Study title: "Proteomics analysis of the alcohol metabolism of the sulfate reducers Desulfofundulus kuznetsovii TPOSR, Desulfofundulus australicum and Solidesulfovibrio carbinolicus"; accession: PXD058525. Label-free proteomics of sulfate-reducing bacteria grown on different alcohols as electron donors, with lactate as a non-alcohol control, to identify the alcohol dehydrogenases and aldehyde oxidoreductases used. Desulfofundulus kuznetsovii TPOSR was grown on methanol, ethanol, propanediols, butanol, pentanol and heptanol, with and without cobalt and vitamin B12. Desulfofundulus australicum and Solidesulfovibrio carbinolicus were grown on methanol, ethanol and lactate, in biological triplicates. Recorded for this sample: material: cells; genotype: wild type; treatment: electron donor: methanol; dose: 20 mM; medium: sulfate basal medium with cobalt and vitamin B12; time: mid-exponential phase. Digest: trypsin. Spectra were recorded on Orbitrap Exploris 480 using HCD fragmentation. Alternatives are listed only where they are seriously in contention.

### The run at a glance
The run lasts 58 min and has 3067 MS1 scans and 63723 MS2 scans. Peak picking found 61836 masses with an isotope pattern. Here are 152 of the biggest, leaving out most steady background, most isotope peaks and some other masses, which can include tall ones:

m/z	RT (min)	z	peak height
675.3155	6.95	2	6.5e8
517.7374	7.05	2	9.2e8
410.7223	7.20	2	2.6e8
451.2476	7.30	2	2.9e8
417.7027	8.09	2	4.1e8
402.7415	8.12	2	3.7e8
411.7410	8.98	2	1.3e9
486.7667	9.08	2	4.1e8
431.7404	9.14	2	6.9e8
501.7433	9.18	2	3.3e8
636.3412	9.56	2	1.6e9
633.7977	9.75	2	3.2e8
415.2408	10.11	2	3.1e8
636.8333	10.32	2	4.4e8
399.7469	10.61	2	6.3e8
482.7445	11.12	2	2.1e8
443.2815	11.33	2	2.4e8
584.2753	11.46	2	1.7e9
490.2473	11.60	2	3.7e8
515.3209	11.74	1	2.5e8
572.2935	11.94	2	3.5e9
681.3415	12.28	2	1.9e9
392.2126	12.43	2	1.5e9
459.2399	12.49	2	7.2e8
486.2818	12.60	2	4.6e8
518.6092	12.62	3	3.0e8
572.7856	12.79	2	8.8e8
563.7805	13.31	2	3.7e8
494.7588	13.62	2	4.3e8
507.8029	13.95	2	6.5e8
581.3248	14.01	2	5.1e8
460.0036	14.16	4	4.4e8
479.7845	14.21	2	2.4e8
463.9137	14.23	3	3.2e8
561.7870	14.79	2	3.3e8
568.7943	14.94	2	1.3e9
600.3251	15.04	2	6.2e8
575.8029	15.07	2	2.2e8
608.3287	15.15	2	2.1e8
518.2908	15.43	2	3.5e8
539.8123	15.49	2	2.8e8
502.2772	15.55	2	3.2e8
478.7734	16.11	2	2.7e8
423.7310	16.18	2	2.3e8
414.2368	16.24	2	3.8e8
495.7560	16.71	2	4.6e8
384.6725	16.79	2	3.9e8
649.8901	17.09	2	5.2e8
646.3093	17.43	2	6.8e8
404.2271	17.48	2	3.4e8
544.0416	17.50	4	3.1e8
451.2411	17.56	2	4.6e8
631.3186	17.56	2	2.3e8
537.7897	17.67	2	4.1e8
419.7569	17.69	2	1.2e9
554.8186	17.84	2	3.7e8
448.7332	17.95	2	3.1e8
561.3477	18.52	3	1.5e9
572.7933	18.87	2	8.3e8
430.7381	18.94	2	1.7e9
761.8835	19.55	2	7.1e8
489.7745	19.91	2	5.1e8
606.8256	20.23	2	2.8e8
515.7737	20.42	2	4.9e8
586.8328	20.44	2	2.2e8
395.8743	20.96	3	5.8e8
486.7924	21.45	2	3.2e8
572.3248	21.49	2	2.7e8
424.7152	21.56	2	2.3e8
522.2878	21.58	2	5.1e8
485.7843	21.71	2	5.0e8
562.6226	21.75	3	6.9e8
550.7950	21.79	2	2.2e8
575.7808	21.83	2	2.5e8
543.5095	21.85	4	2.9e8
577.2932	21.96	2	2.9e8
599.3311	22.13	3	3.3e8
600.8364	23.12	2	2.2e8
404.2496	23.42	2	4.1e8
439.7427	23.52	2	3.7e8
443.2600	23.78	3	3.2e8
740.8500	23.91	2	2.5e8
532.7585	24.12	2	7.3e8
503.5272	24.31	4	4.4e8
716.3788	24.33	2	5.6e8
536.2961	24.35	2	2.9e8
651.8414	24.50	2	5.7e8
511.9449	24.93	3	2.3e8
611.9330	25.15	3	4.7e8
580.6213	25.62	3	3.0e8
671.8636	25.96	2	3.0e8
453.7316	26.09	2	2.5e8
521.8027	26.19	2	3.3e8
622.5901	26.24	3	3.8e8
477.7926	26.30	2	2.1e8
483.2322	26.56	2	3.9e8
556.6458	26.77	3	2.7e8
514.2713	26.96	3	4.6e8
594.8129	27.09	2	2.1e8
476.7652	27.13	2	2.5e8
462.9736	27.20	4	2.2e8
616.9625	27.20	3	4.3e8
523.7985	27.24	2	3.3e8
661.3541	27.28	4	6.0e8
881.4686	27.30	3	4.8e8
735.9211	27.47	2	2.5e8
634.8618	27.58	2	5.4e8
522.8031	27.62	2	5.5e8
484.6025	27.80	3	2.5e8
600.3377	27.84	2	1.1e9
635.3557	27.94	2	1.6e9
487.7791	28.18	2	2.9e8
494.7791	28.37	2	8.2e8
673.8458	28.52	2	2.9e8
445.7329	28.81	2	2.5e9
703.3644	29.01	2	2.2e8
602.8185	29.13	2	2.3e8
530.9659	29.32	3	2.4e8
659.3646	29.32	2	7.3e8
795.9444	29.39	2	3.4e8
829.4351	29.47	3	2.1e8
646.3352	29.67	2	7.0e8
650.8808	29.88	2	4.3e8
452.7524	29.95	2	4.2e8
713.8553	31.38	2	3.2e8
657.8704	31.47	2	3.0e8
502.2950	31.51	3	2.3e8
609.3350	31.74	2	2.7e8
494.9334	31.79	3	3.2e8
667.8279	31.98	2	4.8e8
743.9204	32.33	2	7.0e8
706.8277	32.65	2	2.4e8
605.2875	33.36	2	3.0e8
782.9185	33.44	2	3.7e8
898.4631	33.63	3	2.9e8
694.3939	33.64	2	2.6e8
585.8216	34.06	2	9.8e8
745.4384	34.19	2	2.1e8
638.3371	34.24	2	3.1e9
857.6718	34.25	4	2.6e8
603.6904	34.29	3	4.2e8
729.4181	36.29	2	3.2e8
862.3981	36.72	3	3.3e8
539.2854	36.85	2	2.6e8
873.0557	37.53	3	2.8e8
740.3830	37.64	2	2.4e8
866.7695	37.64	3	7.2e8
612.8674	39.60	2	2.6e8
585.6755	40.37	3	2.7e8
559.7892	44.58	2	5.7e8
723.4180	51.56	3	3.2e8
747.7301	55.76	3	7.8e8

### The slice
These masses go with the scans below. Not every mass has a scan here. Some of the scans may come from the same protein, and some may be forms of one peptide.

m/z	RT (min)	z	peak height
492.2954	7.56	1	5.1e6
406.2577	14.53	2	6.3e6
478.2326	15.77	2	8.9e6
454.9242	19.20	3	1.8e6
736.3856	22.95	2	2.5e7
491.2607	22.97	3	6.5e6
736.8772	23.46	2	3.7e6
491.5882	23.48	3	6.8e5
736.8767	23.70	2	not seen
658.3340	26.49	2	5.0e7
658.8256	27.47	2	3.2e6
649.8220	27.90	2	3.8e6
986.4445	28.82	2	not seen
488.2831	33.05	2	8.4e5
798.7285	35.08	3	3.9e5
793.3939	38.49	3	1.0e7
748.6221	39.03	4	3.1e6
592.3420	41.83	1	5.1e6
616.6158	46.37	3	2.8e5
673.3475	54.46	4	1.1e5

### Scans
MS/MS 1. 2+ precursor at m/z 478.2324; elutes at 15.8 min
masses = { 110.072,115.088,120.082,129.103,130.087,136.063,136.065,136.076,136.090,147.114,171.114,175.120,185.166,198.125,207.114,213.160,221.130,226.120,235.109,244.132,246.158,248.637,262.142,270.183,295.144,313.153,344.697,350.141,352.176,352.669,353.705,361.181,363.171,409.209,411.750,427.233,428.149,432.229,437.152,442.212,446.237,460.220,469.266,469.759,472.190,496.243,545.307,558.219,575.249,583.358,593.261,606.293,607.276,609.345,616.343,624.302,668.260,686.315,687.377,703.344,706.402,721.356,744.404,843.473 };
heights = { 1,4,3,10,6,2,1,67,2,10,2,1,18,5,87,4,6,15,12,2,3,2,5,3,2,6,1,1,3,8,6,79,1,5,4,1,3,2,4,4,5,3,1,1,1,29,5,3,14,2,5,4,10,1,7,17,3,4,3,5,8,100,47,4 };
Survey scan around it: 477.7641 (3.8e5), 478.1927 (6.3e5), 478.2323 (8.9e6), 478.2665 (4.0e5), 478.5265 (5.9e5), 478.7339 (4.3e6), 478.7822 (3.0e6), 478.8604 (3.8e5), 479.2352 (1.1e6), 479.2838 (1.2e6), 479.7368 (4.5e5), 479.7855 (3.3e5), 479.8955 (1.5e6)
Rank 1: AYPQSFDK
Confidence in the match: 99%
Protein: WD40 repeat domain-containing protein (C3Y92_01870, A0A4P6HH29, Solidesulfovibrio carbinolicus)
What each peak is:
imm. F: 120.082
y1-H2O: 129.103
y1-NH3: 130.087
imm. Y: 136.076
y1: 147.114
int(PQ-CO): 198.125
a2: 207.114
int(PQ): 226.120
b2: 235.109
y2-H2O: 244.132
y2: 262.142
int(PQS-H2O): 295.144
int(PQS): 313.153
y6-H2O++: 352.176
y6-NH3++: 352.669
y6++: 361.181
int(QSF): 363.171
y3: 409.209
a4: 432.229
b4-H2O: 442.212
b4: 460.220
y4: 496.243
int(PQSFD): 575.249
y5-H2O: 606.293
y5-NH3: 607.276
y5: 624.302
y6-H2O: 703.344
y6: 721.356
Further peaks fit a co-eluting peptide: LVGAAVAEAR, 2+, precursor 478.78. Ions: y1 175.120, b2 213.160, y2 246.158, b3 270.183, y4 446.237, y5 545.307, y6 616.343, y8 744.404, y9 843.473

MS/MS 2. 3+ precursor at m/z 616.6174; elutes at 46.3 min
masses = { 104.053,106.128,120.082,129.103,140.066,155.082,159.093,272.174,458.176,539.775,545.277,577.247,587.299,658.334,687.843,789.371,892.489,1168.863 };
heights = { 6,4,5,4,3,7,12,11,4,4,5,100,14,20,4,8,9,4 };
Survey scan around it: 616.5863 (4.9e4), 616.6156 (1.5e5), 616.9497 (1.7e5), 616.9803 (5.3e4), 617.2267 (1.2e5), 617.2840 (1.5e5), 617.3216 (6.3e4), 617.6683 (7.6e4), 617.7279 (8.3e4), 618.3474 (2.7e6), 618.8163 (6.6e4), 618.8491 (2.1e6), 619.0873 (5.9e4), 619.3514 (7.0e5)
Rank 1: AGAWGMAIDDAMAWEPR
Confidence in the match: 90%
Protein: WD40 repeat domain-containing protein (C3Y92_01870, A0A4P6HH29, Solidesulfovibrio carbinolicus)
What each peak is:
imm. M: 104.053
imm. W: 159.093
y2: 272.174
y4: 587.299
y5: 658.334
y6: 789.371

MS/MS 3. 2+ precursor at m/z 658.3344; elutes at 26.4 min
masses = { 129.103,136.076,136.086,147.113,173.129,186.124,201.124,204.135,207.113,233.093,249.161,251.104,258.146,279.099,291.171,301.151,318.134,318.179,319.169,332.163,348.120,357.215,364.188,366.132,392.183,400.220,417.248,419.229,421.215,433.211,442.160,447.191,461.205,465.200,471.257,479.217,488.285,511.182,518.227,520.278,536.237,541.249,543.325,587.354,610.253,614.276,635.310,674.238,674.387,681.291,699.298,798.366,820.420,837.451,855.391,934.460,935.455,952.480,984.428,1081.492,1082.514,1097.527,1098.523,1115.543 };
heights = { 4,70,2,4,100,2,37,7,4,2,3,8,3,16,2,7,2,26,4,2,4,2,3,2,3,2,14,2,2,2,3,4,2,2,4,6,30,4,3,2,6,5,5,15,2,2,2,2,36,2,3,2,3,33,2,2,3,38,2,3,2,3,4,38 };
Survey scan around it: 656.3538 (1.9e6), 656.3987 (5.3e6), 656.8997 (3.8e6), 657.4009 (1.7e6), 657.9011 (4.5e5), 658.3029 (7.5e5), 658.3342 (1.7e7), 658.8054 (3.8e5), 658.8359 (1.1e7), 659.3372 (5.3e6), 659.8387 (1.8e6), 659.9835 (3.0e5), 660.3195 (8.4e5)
Rank 1: SLYDYSVAVNGK
Confidence in the match: 99%
Protein: WD40 repeat domain-containing protein (C3Y92_01870, A0A4P6HH29, Solidesulfovibrio carbinolicus)
What each peak is:
y1-H2O: 129.103
imm. Y: 136.076
y1: 147.113
a2: 173.129
y2-H2O: 186.124
b2: 201.124
y2: 204.135
int(YS-H2O): 233.093
int(YS): 251.104
int(SVA): 258.146
int(YD): 279.099
y3-NH3: 301.151
y3: 318.179
int(DYS-H2O): 348.120
int(SVAV): 357.215
b3: 364.188
int(DYS): 366.132
int(LYD): 392.183
y4-NH3: 400.220
y4: 417.248
y8++: 419.229
int(YDY): 442.160
b4-H2O: 461.205
int(DYSV): 465.200
y5-NH3: 471.257
b4: 479.217
y5: 488.285
y6: 587.354
y7: 674.387
y8-NH3: 820.420
y8: 837.451
y9-H2O: 934.460
y9-NH3: 935.455
y9: 952.480
y10-H2O: 1097.527
y10-NH3: 1098.523
y10: 1115.543

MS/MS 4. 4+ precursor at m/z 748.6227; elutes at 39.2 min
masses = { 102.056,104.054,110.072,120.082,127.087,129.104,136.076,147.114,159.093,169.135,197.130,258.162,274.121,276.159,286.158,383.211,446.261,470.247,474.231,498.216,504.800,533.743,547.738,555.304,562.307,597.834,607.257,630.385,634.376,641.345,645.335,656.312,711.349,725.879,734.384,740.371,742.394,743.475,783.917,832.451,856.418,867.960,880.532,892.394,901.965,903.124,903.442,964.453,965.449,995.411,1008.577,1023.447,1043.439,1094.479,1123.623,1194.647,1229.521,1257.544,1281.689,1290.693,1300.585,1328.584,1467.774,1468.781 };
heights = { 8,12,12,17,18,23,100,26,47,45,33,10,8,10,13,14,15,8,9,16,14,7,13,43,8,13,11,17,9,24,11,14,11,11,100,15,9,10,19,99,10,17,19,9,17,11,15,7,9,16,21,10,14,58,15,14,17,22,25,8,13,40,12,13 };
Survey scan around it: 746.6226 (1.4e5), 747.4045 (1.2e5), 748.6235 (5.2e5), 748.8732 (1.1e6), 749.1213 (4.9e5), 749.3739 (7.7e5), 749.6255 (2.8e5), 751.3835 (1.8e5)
Rank 1: VWDGRYDMAYAPVWSADGAHLALAVEK
Confidence in the match: 99%
Protein: WD40 repeat domain-containing protein (C3Y92_01870, A0A4P6HH29, Solidesulfovibrio carbinolicus)
What each peak is:
imm. E: 102.056
imm. M: 104.054
imm. H: 110.072
y1-H2O: 129.104
imm. Y: 136.076
y1: 147.114
imm. W: 159.093
int(PV-CO): 169.135
int(PV): 197.130
a2: 258.162
int(WS): 274.121
y2: 276.159
b2: 286.158
int(PVW): 383.211
y4: 446.261
int(PVWS): 470.247
y10++: 504.800
b9++: 547.738
y16+++: 555.304
y11++: 562.307
y12++: 597.834
y6: 630.385
y13++: 641.345
int(PVWSAD): 656.312
y14-NH3++: 725.879
y14++: 734.384
y7: 743.475
y15++: 783.917
y16++: 832.451
y17++: 867.960
y8: 880.532
b7: 892.394
y10: 1008.577
b8: 1023.447
b9: 1094.479
y11: 1123.623
y12: 1194.647
b10: 1257.544
y13: 1281.689
b24-NH3++: 1300.585
b11: 1328.584
y14: 1467.774
y14 isotope: 1468.781

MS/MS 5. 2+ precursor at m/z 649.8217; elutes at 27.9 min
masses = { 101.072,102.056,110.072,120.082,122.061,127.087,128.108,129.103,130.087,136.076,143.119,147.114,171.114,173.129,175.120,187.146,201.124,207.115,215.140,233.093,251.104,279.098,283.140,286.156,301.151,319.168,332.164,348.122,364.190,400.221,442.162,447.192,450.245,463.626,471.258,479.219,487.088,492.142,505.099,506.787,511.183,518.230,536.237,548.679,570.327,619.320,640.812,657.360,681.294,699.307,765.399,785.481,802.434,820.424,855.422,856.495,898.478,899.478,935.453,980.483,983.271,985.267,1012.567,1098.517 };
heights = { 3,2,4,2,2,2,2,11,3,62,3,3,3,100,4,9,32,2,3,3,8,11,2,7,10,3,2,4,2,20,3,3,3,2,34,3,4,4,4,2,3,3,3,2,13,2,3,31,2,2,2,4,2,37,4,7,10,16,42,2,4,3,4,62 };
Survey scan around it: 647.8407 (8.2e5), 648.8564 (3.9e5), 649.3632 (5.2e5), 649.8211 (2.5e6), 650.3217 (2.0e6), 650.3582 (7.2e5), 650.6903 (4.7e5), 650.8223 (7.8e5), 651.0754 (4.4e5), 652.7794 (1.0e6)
Relative to scan 3, the neutral mass is about 17.03 Da lighter. Shared peaks include that scan's b2, b3, b4 and y1. Shifted by that mass: that scan's y3 to 301.151, y4 to 400.221, y5 to 471.258, y6 to 570.327, y7 to 657.360.
Rank 1: SLYDYSVAVN[-17.0265]GK
Confidence in the match: 75%
Competing matches: something unlisted, probability 25%
Protein: WD40 repeat domain-containing protein (C3Y92_01870, A0A4P6HH29, Solidesulfovibrio carbinolicus), if the peptide is right
What each peak is:
y1-H2O: 129.103
y1-NH3: 130.087
imm. Y: 136.076
int(VA-CO): 143.119
y1: 147.114
int(VA): 171.114
a2: 173.129
b2: 201.124
int(YS-H2O): 233.093
int(YS): 251.104
int(YD): 279.098
y3-H2O: 283.140
y3: 301.151
b3: 364.190
y4: 400.221
int(YDY): 442.162
y5: 471.258
b4: 479.219
y6: 570.327
parent-H2O++: 640.812
y7: 657.360
y8: 820.424
y9: 935.453
b9-H2O: 980.483
y10: 1098.517

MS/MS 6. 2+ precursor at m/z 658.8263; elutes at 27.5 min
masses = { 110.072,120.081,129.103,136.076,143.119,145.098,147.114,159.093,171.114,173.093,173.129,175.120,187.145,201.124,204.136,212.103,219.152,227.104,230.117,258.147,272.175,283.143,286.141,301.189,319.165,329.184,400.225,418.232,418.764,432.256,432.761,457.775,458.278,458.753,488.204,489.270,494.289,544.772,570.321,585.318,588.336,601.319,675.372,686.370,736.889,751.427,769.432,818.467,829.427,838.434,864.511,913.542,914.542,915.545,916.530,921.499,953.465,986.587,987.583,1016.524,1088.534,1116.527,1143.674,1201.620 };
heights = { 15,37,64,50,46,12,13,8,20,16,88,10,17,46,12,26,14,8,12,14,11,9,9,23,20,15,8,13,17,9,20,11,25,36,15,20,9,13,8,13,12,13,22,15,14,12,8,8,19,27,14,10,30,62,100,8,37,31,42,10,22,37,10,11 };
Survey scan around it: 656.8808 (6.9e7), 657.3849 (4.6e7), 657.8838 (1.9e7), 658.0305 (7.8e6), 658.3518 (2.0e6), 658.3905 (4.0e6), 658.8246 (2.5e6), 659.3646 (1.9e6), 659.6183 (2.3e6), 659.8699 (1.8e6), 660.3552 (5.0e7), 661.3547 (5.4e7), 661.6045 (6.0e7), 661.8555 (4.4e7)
Relative to scan 3, the neutral mass is about 0.98 Da heavier. Recurring here: that scan's b2, y1 and y2. Shifted by that mass: scan 3's y3 to 319.165, y4 to 418.232, y5 to 489.270, y6 to 588.336, y7 to 675.372.
Rank 1: SLYDYSVAVN[+0.9840]GK
Confidence in the match: 99%
Protein: WD40 repeat domain-containing protein (C3Y92_01870, A0A4P6HH29, Solidesulfovibrio carbinolicus)
What each peak is:
y1-H2O: 129.103
imm. Y: 136.076
y1: 147.114
a2: 173.129
b2: 201.124
y2: 204.136
int(SVA): 258.147
int(AVN[+0.9840]): 286.141
y3: 319.165
y7-H2O++: 329.184
y4: 418.232
y5: 489.270
y6: 588.336
y7: 675.372
y8: 838.434
y9: 953.465
y10: 1116.527

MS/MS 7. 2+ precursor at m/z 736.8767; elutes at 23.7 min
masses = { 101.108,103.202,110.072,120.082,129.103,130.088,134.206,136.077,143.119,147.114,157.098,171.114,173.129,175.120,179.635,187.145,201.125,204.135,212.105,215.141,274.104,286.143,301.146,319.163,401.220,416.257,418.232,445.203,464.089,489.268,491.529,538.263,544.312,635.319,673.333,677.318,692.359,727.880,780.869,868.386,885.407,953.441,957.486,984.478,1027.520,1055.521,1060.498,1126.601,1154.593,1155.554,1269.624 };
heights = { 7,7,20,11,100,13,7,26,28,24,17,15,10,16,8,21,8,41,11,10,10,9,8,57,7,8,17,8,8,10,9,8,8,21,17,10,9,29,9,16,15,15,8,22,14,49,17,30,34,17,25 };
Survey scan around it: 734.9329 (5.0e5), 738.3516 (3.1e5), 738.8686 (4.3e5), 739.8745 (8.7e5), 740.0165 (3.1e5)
Against scan 6, this peptide measures about 156.10 Da heavier. Shared peaks include that scan's y1, y2, y3, y4 and y5.
Rank 1: RSLYDYSVAVN[+0.9840]GK
Confidence in the match: 99%
Protein: WD40 repeat domain-containing protein (C3Y92_01870, A0A4P6HH29, Solidesulfovibrio carbinolicus)
What each peak is:
imm. K: 101.108
y1-H2O: 129.103
y1-NH3: 130.088
imm. Y: 136.077
int(VA-CO): 143.119
y1: 147.114
int(VA): 171.114
int(SL-CO): 173.129
int(SL): 201.125
y2: 204.135
int(AVN[+0.9840]): 286.143
y3: 319.163
y4: 418.232
y5: 489.268
b5: 635.319
parent-H2O++: 727.880
b7-NH3: 868.386
b7: 885.407
b8: 984.478
a9: 1027.520
b9: 1055.521
a10: 1126.601
b10: 1154.593
b11: 1269.624

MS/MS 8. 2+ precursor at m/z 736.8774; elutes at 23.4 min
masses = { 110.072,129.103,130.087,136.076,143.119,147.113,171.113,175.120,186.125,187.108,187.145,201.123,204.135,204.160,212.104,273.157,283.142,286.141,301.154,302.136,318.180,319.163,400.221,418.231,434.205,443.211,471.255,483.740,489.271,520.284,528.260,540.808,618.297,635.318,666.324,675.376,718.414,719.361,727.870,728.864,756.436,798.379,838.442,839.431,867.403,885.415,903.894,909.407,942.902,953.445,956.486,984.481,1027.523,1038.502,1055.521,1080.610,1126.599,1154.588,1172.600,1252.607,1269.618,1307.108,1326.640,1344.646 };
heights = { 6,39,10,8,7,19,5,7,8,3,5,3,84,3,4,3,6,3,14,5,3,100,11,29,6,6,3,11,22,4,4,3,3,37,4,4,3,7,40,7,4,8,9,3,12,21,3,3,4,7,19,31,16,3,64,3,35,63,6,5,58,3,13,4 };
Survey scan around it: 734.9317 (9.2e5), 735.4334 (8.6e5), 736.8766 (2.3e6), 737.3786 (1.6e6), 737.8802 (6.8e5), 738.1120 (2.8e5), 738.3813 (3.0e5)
The same precursor as scan 7 and at about the same time. Shared peaks include that scan's b9, b10, b11, y1, y2, y3, y4 and y5.
Rank 1: RSLYDYSVAVN[+0.9840]GK
Confidence in the match: 99%
Protein: WD40 repeat domain-containing protein (C3Y92_01870, A0A4P6HH29, Solidesulfovibrio carbinolicus)
What each peak is:
y1-H2O: 129.103
y1-NH3: 130.087
imm. Y: 136.076
int(VA-CO): 143.119
y1: 147.113
int(VA): 171.113
y2-H2O: 186.125
y2-NH3: 187.108
int(SL): 201.123
y2: 204.135
int(AVN[+0.9840]): 286.141
y3-H2O: 301.154
y3-NH3: 302.136
y3: 319.163
y4-H2O: 400.221
y4: 418.231
b7-H2O++: 434.205
b7++: 443.211
b8-H2O++: 483.740
y5: 489.271
b4: 520.284
b9++: 528.260
b5-NH3: 618.297
b5: 635.318
y7: 675.376
parent-H2O++: 727.870
b6: 798.379
y8: 838.442
b7-H2O: 867.403
b7: 885.415
a8: 956.486
b8: 984.481
a9: 1027.523
b9-NH3: 1038.502
b9: 1055.521
a10: 1126.599
b10: 1154.588
b11-NH3: 1252.607
b11: 1269.618
b12: 1326.640

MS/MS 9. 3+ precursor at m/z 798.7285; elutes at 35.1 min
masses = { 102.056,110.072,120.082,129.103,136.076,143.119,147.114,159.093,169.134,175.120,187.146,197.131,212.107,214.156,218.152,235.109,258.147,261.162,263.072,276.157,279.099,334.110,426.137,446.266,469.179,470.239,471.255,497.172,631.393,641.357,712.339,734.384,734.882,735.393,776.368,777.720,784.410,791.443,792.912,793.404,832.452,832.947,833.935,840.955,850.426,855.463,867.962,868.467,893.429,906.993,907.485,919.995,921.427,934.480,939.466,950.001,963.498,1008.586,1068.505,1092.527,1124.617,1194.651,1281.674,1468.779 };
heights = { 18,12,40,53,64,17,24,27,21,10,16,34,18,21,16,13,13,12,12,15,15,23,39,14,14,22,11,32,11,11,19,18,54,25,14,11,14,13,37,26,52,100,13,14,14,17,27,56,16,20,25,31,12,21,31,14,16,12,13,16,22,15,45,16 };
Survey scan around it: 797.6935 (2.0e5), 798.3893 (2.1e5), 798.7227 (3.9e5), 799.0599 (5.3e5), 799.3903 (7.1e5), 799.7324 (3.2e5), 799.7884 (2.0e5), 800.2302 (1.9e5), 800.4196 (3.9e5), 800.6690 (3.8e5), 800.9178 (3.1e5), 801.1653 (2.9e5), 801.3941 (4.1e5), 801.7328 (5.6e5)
Compared with scan 4, this peptide measures about 597.30 Da lighter. Shared peaks include that scan's y2, y4, y10, y12, y13, y14++, y16++ and y17++. Moved by the same mass: that scan's b9 to 497.172 (b4 here).
Rank 1: YDM[+15.9949]AYAPVWSADGAHLALAVEK
Confidence in the match: 99%
Protein: WD40 repeat domain-containing protein (C3Y92_01870, A0A4P6HH29, Solidesulfovibrio carbinolicus)
What each peak is:
imm. E: 102.056
imm. H: 110.072
y1-H2O: 129.103
imm. Y: 136.076
y1: 147.114
imm. W: 159.093
y2-H2O: 258.147
y2: 276.157
b2: 279.099
int(DM[+15.9949]A): 334.110
b3: 426.137
y4: 446.266
a4: 469.179
int(PVWS): 470.239
b4: 497.172
y14++: 734.384
y16++: 832.452
y16++ isotope: 832.947
y17++: 867.962
y17++ isotope: 868.467
y10: 1008.586
y12: 1194.651
y13: 1281.674

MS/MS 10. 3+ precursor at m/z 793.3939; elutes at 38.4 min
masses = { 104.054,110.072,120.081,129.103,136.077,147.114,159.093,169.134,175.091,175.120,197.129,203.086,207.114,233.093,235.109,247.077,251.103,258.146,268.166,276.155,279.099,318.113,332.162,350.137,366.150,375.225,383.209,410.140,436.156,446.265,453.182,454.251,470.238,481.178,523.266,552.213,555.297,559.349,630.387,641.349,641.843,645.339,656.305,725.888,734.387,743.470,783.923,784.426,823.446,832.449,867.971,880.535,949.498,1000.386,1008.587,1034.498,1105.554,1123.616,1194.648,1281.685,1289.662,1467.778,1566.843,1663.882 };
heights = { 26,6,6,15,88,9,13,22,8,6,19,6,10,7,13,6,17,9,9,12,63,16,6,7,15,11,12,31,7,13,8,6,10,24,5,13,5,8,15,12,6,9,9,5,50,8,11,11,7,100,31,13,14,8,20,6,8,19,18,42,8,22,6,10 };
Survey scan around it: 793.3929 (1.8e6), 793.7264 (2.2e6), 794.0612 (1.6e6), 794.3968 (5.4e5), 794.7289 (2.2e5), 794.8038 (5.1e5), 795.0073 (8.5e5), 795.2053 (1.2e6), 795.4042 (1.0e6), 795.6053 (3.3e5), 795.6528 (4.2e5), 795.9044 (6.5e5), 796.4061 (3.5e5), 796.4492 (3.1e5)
Relative to scan 9, the neutral mass is about 16.00 Da lighter. Shared peaks include that scan's y2, y4, y10, y12, y13, y14++, y16++ and y17++. Moved by the same mass: that scan's b3 to 410.140, b4 to 481.178.
Rank 1: YDMAYAPVWSADGAHLALAVEK
Confidence in the match: 99%
Protein: WD40 repeat domain-containing protein (C3Y92_01870, A0A4P6HH29, Solidesulfovibrio carbinolicus)
What each peak is:
imm. M: 104.054
imm. H: 110.072
y1-H2O: 129.103
imm. Y: 136.077
y1: 147.114
imm. W: 159.093
int(PV-CO): 169.134
int(MA-CO): 175.091
int(PV): 197.129
int(MA): 203.086
int(AY-CO): 207.114
int(AY): 235.109
int(DM): 247.077
a2: 251.103
y2-H2O: 258.146
int(APV): 268.166
y2: 276.155
b2: 279.099
int(DMA): 318.113
int(YAP): 332.162
int(MAY): 366.150
y3: 375.225
int(PVW): 383.209
b3: 410.140
y4: 446.265
a4: 453.182
int(APVW): 454.251
b4: 481.178
y5: 559.349
y6: 630.387
y13++: 641.349
int(PVWSAD): 656.305
y14++: 734.387
y7: 743.470
y15++: 783.923
y15++ isotope: 784.426
y16-H2O++: 823.446
y16++: 832.449
y17++: 867.971
y8: 880.535
y18++: 949.498
y10: 1008.587
y11: 1123.616
y12: 1194.648
y13: 1281.685
y14: 1467.778
y15: 1566.843
y16: 1663.882

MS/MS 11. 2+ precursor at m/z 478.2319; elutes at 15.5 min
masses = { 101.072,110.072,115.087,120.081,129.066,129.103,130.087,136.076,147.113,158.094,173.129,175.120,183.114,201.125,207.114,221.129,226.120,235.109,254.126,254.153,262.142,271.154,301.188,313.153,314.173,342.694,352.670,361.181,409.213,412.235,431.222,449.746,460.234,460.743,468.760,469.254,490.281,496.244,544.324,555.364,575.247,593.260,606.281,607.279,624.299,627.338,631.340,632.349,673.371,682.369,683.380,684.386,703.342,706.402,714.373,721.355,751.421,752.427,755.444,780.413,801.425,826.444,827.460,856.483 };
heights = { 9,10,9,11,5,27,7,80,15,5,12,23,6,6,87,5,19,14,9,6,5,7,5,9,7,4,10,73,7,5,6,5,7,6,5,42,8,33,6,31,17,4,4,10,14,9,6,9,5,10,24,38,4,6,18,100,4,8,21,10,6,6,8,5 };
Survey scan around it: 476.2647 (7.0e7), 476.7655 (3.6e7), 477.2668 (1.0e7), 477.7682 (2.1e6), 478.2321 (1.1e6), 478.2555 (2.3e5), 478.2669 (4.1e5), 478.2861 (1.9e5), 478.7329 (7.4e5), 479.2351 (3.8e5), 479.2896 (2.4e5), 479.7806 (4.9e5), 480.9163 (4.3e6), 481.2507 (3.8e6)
The same precursor as scan 1 and at about the same time. The peaks in common include scan 1's b2, y1, y2, y3, y4, y5, y6 and y6++.
Rank 1: AYPQSFDK
Confidence in the match: 99%
Protein: WD40 repeat domain-containing protein (C3Y92_01870, A0A4P6HH29, Solidesulfovibrio carbinolicus)
What each peak is:
imm. Q: 101.072
imm. F: 120.081
y1-H2O: 129.103
y1-NH3: 130.087
imm. Y: 136.076
y1: 147.113
a2: 207.114
int(PQ): 226.120
b2: 235.109
y2: 262.142
int(PQS): 313.153
y6-NH3++: 352.670
y6++: 361.181
y3: 409.213
y4: 496.244
int(PQSFD): 575.247
y5-NH3: 607.279
y5: 624.299
y6-H2O: 703.342
y6: 721.355

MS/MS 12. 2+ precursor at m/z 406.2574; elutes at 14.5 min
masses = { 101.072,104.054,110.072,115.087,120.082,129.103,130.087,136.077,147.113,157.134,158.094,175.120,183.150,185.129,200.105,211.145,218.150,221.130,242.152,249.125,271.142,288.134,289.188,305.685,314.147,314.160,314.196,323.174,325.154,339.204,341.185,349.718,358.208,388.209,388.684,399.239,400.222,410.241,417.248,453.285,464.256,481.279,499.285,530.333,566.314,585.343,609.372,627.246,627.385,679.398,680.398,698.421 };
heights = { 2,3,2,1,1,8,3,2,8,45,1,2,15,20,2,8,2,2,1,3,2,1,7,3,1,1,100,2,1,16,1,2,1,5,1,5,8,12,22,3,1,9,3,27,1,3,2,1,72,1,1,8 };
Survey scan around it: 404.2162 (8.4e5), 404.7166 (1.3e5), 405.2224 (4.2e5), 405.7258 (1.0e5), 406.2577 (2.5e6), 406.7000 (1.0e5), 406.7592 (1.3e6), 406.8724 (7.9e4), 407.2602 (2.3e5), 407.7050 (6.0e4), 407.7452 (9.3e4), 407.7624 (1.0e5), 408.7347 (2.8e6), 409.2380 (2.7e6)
Rank 1: LAPLQAAK
Confidence in the match: 99%
Protein: ferredoxin:thioredoxin reductase (C3Y92_02780, A0A4P6HK51, Solidesulfovibrio carbinolicus)
What each peak is:
imm. Q: 101.072
y1-H2O: 129.103
y1-NH3: 130.087
y1: 147.113
a2: 157.134
int(PL-CO): 183.150
b2: 185.129
int(QA): 200.105
int(PL): 211.145
y2: 218.150
int(LQ): 242.152
int(QAA): 271.142
y3: 289.188
y6-NH3++: 305.685
y6++: 314.196
int(PLQ): 339.204
y7++: 349.718
y4-H2O: 399.239
y4-NH3: 400.222
int(APLQ): 410.241
y4: 417.248
int(PLQAA): 481.279
y5: 530.333
y6: 627.385
y7: 698.421

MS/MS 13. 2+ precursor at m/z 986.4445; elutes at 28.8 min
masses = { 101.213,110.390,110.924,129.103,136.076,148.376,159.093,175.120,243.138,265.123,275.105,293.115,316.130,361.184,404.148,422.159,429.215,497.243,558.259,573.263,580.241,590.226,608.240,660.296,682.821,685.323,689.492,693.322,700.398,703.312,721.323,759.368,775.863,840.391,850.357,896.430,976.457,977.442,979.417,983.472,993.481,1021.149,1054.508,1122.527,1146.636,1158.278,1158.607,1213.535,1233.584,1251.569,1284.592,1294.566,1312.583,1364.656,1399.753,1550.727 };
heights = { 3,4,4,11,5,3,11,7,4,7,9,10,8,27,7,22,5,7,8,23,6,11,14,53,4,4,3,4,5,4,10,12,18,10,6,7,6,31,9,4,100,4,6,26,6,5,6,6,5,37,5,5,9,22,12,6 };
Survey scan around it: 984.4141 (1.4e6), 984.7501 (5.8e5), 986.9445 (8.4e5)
Rank 1: EYEWLEEPHVSPDGER
Confidence in the match: 99%
Protein: WD40 repeat domain-containing protein (C3Y92_01870, A0A4P6HH29, Solidesulfovibrio carbinolicus)
What each peak is:
imm. Y: 136.076
imm. W: 159.093
y1: 175.120
int(LE): 243.138
a2: 265.123
b2-H2O: 275.105
b2: 293.115
int(EW): 316.130
y3: 361.184
b3-H2O: 404.148
b3: 422.159
int(EWL): 429.215
y9++: 497.243
int(EWLE): 558.259
y5: 573.263
a4: 580.241
b4-H2O: 590.226
b4: 608.240
y6: 660.296
y12++: 682.821
b5-H2O: 703.312
b5: 721.323
y7: 759.368
y13++: 775.863
y14++: 840.391
b6: 850.357
y8: 896.430
y9-NH3: 976.457
parent-H2O++: 977.442
b7: 979.417
y9: 993.481
y10: 1122.527
b9: 1213.535
y11: 1251.569
a10: 1284.592
b10-H2O: 1294.566
b10: 1312.583
y12: 1364.656
y13: 1550.727

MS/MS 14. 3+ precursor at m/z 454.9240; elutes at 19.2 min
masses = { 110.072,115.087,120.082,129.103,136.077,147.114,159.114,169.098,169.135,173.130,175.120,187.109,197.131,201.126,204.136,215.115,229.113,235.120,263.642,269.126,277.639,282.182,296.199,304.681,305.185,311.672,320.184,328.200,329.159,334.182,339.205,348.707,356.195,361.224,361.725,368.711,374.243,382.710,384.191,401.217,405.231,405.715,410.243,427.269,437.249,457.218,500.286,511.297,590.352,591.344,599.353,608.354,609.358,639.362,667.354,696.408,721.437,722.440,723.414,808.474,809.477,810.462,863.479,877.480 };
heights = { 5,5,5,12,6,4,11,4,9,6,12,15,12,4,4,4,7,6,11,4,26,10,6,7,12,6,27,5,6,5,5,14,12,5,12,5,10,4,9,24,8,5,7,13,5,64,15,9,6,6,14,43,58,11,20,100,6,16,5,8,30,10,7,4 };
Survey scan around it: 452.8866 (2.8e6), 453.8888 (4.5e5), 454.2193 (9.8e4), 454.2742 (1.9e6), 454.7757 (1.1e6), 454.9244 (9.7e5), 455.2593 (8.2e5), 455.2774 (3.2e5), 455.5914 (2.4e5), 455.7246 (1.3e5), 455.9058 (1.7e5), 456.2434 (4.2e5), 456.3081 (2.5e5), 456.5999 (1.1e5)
Rank 1: DGRQPLPVVPER
Confidence in the match: 99%
Protein: ferredoxin:thioredoxin reductase (C3Y92_02780, A0A4P6HK51, Solidesulfovibrio carbinolicus)
What each peak is:
int(PV-CO): 169.135
y1: 175.120
int(PV): 197.131
b4++: 229.113
b5-NH3++: 269.126
b5++: 277.639
int(PVV): 296.199
b3: 329.159
b6++: 334.182
int(QPL): 339.205
y6++: 348.707
b7++: 382.710
y3-NH3: 384.191
y3: 401.217
b4: 457.218
y4: 500.286
y5: 599.353
a6: 639.362
b6: 667.354
y6: 696.408
b8: 863.479

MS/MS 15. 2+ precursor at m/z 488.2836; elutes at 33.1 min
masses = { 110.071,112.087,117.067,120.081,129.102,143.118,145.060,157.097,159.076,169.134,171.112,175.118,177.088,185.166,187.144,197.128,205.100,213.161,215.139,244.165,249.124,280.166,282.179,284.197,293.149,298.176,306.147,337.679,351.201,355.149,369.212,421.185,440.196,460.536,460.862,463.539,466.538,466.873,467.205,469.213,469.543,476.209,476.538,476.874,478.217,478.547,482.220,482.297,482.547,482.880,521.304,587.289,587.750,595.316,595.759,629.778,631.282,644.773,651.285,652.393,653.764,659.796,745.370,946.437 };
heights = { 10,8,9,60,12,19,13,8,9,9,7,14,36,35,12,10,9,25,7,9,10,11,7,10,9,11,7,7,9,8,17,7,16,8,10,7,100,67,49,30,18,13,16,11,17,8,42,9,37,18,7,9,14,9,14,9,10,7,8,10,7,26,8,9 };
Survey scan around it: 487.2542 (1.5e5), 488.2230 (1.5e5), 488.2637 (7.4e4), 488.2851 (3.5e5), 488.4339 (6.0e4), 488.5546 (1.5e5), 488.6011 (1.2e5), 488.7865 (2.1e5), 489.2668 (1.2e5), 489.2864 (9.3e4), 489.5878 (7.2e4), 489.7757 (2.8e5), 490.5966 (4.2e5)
Rank 1: IVAPVTAFTG
Confidence in the match: 70%
Competing matches: something unlisted, probability 30%
Protein: WD40 repeat domain-containing protein (C3Y92_01870, A0A4P6HH29, Solidesulfovibrio carbinolicus), if the peptide is right
What each peak is:
imm. F: 120.081
y2-H2O: 159.076
y2: 177.088
a2: 185.166
b2: 213.161
b3: 284.197
y3-H2O: 306.147
y6: 595.316
b7: 652.393

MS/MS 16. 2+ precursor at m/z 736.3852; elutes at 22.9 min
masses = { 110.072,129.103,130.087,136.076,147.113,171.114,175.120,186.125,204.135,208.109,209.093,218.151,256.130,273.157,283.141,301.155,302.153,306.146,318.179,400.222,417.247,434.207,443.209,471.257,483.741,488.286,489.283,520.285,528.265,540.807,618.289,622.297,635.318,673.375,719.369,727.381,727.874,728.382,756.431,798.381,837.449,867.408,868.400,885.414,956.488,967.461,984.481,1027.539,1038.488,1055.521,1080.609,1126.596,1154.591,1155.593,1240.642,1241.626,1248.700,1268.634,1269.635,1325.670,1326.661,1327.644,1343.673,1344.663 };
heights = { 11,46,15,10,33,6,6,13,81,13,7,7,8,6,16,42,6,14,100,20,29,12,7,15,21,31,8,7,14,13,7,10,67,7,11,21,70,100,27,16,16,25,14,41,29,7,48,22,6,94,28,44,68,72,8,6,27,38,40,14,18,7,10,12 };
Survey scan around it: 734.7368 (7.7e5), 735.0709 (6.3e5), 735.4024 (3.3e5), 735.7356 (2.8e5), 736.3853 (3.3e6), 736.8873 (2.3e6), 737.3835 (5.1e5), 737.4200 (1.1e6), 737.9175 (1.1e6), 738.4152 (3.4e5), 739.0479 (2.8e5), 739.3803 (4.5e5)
Compared with scan 7, this peptide measures about 0.98 Da lighter. The peaks in common include scan 7's b5, b7, b8, b9, b10, y1 and y2. Moved by the same mass: that scan's b11 to 1268.634, y3 to 318.179, y4 to 417.247, y5 to 488.286.
Rank 1: RSLYDYSVAVNGK
Confidence in the match: 99%
Protein: WD40 repeat domain-containing protein (C3Y92_01870, A0A4P6HH29, Solidesulfovibrio carbinolicus)
What each peak is:
y1-H2O: 129.103
y1-NH3: 130.087
imm. Y: 136.076
y1: 147.113
int(VA): 171.114
y2-H2O: 186.125
y2: 204.135
y3-NH3: 301.155
y3: 318.179
y4-NH3: 400.222
y4: 417.247
b7-H2O++: 434.207
b7++: 443.209
y5-NH3: 471.257
b8-H2O++: 483.741
y5: 488.286
b4: 520.285
b9++: 528.265
b5-NH3: 618.289
b5: 635.318
parent-H2O++: 727.381
parent-NH3++: 727.874
parent-NH3++ isotope: 728.382
b6: 798.381
y8: 837.449
b7-H2O: 867.408
b7: 885.414
a8: 956.488
b8-NH3: 967.461
b8: 984.481
b9-NH3: 1038.488
b9: 1055.521
a10: 1126.596
b10: 1154.591
b10 isotope: 1155.593
a11: 1240.642
b11: 1268.634
b11 isotope: 1269.635

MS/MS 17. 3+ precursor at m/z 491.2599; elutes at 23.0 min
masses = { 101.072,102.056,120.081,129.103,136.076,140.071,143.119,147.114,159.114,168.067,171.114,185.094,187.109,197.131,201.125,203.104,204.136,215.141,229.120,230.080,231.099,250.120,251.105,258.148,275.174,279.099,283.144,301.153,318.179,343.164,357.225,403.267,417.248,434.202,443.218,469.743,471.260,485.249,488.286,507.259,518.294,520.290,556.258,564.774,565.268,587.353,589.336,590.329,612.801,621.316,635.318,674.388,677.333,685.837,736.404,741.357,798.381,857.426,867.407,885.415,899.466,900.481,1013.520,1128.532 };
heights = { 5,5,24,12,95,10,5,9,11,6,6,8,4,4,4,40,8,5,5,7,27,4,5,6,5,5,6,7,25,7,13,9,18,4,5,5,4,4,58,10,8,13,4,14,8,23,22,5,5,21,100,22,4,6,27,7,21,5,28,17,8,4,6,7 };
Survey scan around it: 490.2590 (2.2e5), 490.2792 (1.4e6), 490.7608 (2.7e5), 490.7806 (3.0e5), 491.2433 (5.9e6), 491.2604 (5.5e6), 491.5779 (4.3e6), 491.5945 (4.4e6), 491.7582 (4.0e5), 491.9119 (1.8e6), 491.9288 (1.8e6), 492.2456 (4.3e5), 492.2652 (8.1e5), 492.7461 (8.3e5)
The same neutral mass as scan 16, at another charge and at about the same time. Shared peaks include scan 16's b5, b6, b7, y1, y2, y3, y4 and y5.
Rank 1: RSLYDYSVAVNGK
Confidence in the match: 99%
Protein: WD40 repeat domain-containing protein (C3Y92_01870, A0A4P6HH29, Solidesulfovibrio carbinolicus)
What each peak is:
y1-H2O: 129.103
imm. Y: 136.076
int(VA-CO): 143.119
y1: 147.114
int(VA): 171.114
y2-NH3: 187.109
int(SL): 201.125
y2: 204.136
int(YS): 251.105
int(SVA): 258.148
int(YD): 279.099
y3-NH3: 301.153
y3: 318.179
b3: 357.225
y4: 417.248
b7-H2O++: 434.202
y5-NH3: 471.260
y5: 488.286
b4: 520.290
y6: 587.353
b5: 635.318
y7: 674.388
b6: 798.381
a7: 857.426
b7-H2O: 867.407
b7: 885.415
Further peaks fit a co-eluting peptide: TELDNYFADKQK, 3+, precursor 491.24. Ions: b2 231.099, y2 275.174, y3 403.267, y4 518.294, y5 589.336, y6 736.404, y7 899.466, y9 1128.532

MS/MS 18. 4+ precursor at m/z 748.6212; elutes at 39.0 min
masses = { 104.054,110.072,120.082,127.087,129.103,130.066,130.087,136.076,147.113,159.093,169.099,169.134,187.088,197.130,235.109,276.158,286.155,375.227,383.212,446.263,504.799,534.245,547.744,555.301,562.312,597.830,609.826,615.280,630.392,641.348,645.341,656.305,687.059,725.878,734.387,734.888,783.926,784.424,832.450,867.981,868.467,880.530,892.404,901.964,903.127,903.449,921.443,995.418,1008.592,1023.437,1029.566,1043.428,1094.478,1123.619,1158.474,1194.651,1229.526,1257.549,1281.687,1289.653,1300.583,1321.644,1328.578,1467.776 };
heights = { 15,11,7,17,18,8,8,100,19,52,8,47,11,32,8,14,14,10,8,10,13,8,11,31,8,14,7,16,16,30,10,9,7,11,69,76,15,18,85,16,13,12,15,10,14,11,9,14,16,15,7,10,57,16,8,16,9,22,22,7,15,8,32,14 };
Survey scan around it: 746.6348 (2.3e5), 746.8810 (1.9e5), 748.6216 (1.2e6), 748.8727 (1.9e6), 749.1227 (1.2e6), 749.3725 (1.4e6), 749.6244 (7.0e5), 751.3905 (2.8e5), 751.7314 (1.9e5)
The same precursor as scan 4 and at about the same time. Shared peaks include scan 4's y12++, y13, y13++, y14, y14++, y15++, y16++ and y16+++.
Rank 1: VWDGRYDMAYAPVWSADGAHLALAVEK
Confidence in the match: 99%
Protein: WD40 repeat domain-containing protein (C3Y92_01870, A0A4P6HH29, Solidesulfovibrio carbinolicus)
What each peak is:
imm. M: 104.054
imm. H: 110.072
y1-H2O: 129.103
y1-NH3: 130.087
imm. Y: 136.076
y1: 147.113
imm. W: 159.093
int(AP): 169.099
int(PV-CO): 169.134
int(PV): 197.130
int(AY): 235.109
y2: 276.158
b2: 286.155
y3: 375.227
int(PVW): 383.212
y4: 446.263
y10++: 504.799
b9++: 547.744
y16+++: 555.301
y11++: 562.312
y12++: 597.830
y6: 630.392
y13++: 641.348
int(PVWSAD): 656.305
y14-NH3++: 725.878
y14++: 734.387
y14++ isotope: 734.888
y15++: 783.926
y15++ isotope: 784.424
y16++: 832.450
y8: 880.530
b7: 892.404
y10: 1008.592
b8: 1023.437
b9: 1094.478
y11: 1123.619
y12: 1194.651
b10: 1257.549
y13: 1281.687
a11: 1300.583
b11: 1328.578
y14: 1467.776

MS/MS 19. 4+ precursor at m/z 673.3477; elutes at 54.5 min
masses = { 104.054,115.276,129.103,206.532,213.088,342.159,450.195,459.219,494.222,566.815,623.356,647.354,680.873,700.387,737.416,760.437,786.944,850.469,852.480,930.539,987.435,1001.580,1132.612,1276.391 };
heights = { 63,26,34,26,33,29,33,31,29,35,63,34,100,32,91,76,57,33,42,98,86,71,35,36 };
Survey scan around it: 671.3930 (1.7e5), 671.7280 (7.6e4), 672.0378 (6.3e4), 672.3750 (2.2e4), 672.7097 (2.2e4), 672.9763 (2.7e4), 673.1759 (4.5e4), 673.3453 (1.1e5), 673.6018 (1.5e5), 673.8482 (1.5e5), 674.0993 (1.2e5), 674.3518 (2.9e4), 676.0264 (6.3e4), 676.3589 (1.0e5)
Rank 1: GFHFNPDTAMVLDLMAGLLTNKER
Confidence in the match: 90%
Protein: ferredoxin:thioredoxin reductase (C3Y92_02780, A0A4P6HK51, Solidesulfovibrio carbinolicus)
What each peak is:
imm. M: 104.054
int(PD): 213.088
b3: 342.159
b8-NH3++: 450.195
b9++: 494.222
y10++: 566.815
y11++: 623.356
y5: 647.354
y12++: 680.873
y13++: 737.416
y6: 760.437
y14++: 786.944
y15++: 852.480
y8: 930.539
b9: 987.435
y9: 1001.580
y10: 1132.612

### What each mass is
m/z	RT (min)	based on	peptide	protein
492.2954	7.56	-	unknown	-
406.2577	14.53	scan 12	LAPLQAAK	ferredoxin:thioredoxin reductase (A0A4P6HK51)
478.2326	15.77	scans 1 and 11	AYPQSFDK	WD40 repeat domain-containing protein (A0A4P6HH29)
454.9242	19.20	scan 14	DGRQPLPVVPER	ferredoxin:thioredoxin reductase (A0A4P6HK51)
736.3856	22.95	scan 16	RSLYDYSVAVNGK	WD40 repeat domain-containing protein (A0A4P6HH29)
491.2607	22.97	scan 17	RSLYDYSVAVNGK	WD40 repeat domain-containing protein (A0A4P6HH29)
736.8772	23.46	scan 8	RSLYDYSVAVN[+0.9840]GK	WD40 repeat domain-containing protein (A0A4P6HH29)
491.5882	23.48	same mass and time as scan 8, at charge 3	RSLYDYSVAVN[+0.9840]GK	WD40 repeat domain-containing protein (A0A4P6HH29)
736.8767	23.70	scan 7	RSLYDYSVAVN[+0.9840]GK	WD40 repeat domain-containing protein (A0A4P6HH29)
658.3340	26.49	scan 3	SLYDYSVAVNGK	WD40 repeat domain-containing protein (A0A4P6HH29)
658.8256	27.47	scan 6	SLYDYSVAVN[+0.9840]GK	WD40 repeat domain-containing protein (A0A4P6HH29)
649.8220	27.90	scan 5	SLYDYSVAVN[-17.0265]GK (uncertain)	WD40 repeat domain-containing protein (A0A4P6HH29), if the peptide is right
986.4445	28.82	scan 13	EYEWLEEPHVSPDGER	WD40 repeat domain-containing protein (A0A4P6HH29)
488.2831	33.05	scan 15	IVAPVTAFTG (uncertain)	WD40 repeat domain-containing protein (A0A4P6HH29), if the peptide is right
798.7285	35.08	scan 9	YDM[+15.9949]AYAPVWSADGAHLALAVEK	WD40 repeat domain-containing protein (A0A4P6HH29)
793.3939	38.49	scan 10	YDMAYAPVWSADGAHLALAVEK	WD40 repeat domain-containing protein (A0A4P6HH29)
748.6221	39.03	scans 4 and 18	VWDGRYDMAYAPVWSADGAHLALAVEK	WD40 repeat domain-containing protein (A0A4P6HH29)
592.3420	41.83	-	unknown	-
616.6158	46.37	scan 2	AGAWGMAIDDAMAWEPR	WD40 repeat domain-containing protein (A0A4P6HH29)
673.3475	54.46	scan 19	GFHFNPDTAMVLDLMAGLLTNKER	ferredoxin:thioredoxin reductase (A0A4P6HK51)

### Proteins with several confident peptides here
- Scans 1, 2, 3, 4, 6, 7, 8, 9, 10, 11, 13, 16, 17 and 18: 7 peptides of WD40 repeat domain-containing protein (C3Y92_01870, A0A4P6HH29, Solidesulfovibrio carbinolicus). These scans cover residues 26-41, 212-224, 252-268, 342-368 and 380-387 of its 422 residues. Scans 5 and 15 may belong here too.
- Scans 12, 14 and 19: 3 peptides of ferredoxin:thioredoxin reductase (C3Y92_02780, A0A4P6HK51, Solidesulfovibrio carbinolicus). These scans cover residues 10-41 and 91-102 of its 113 residues.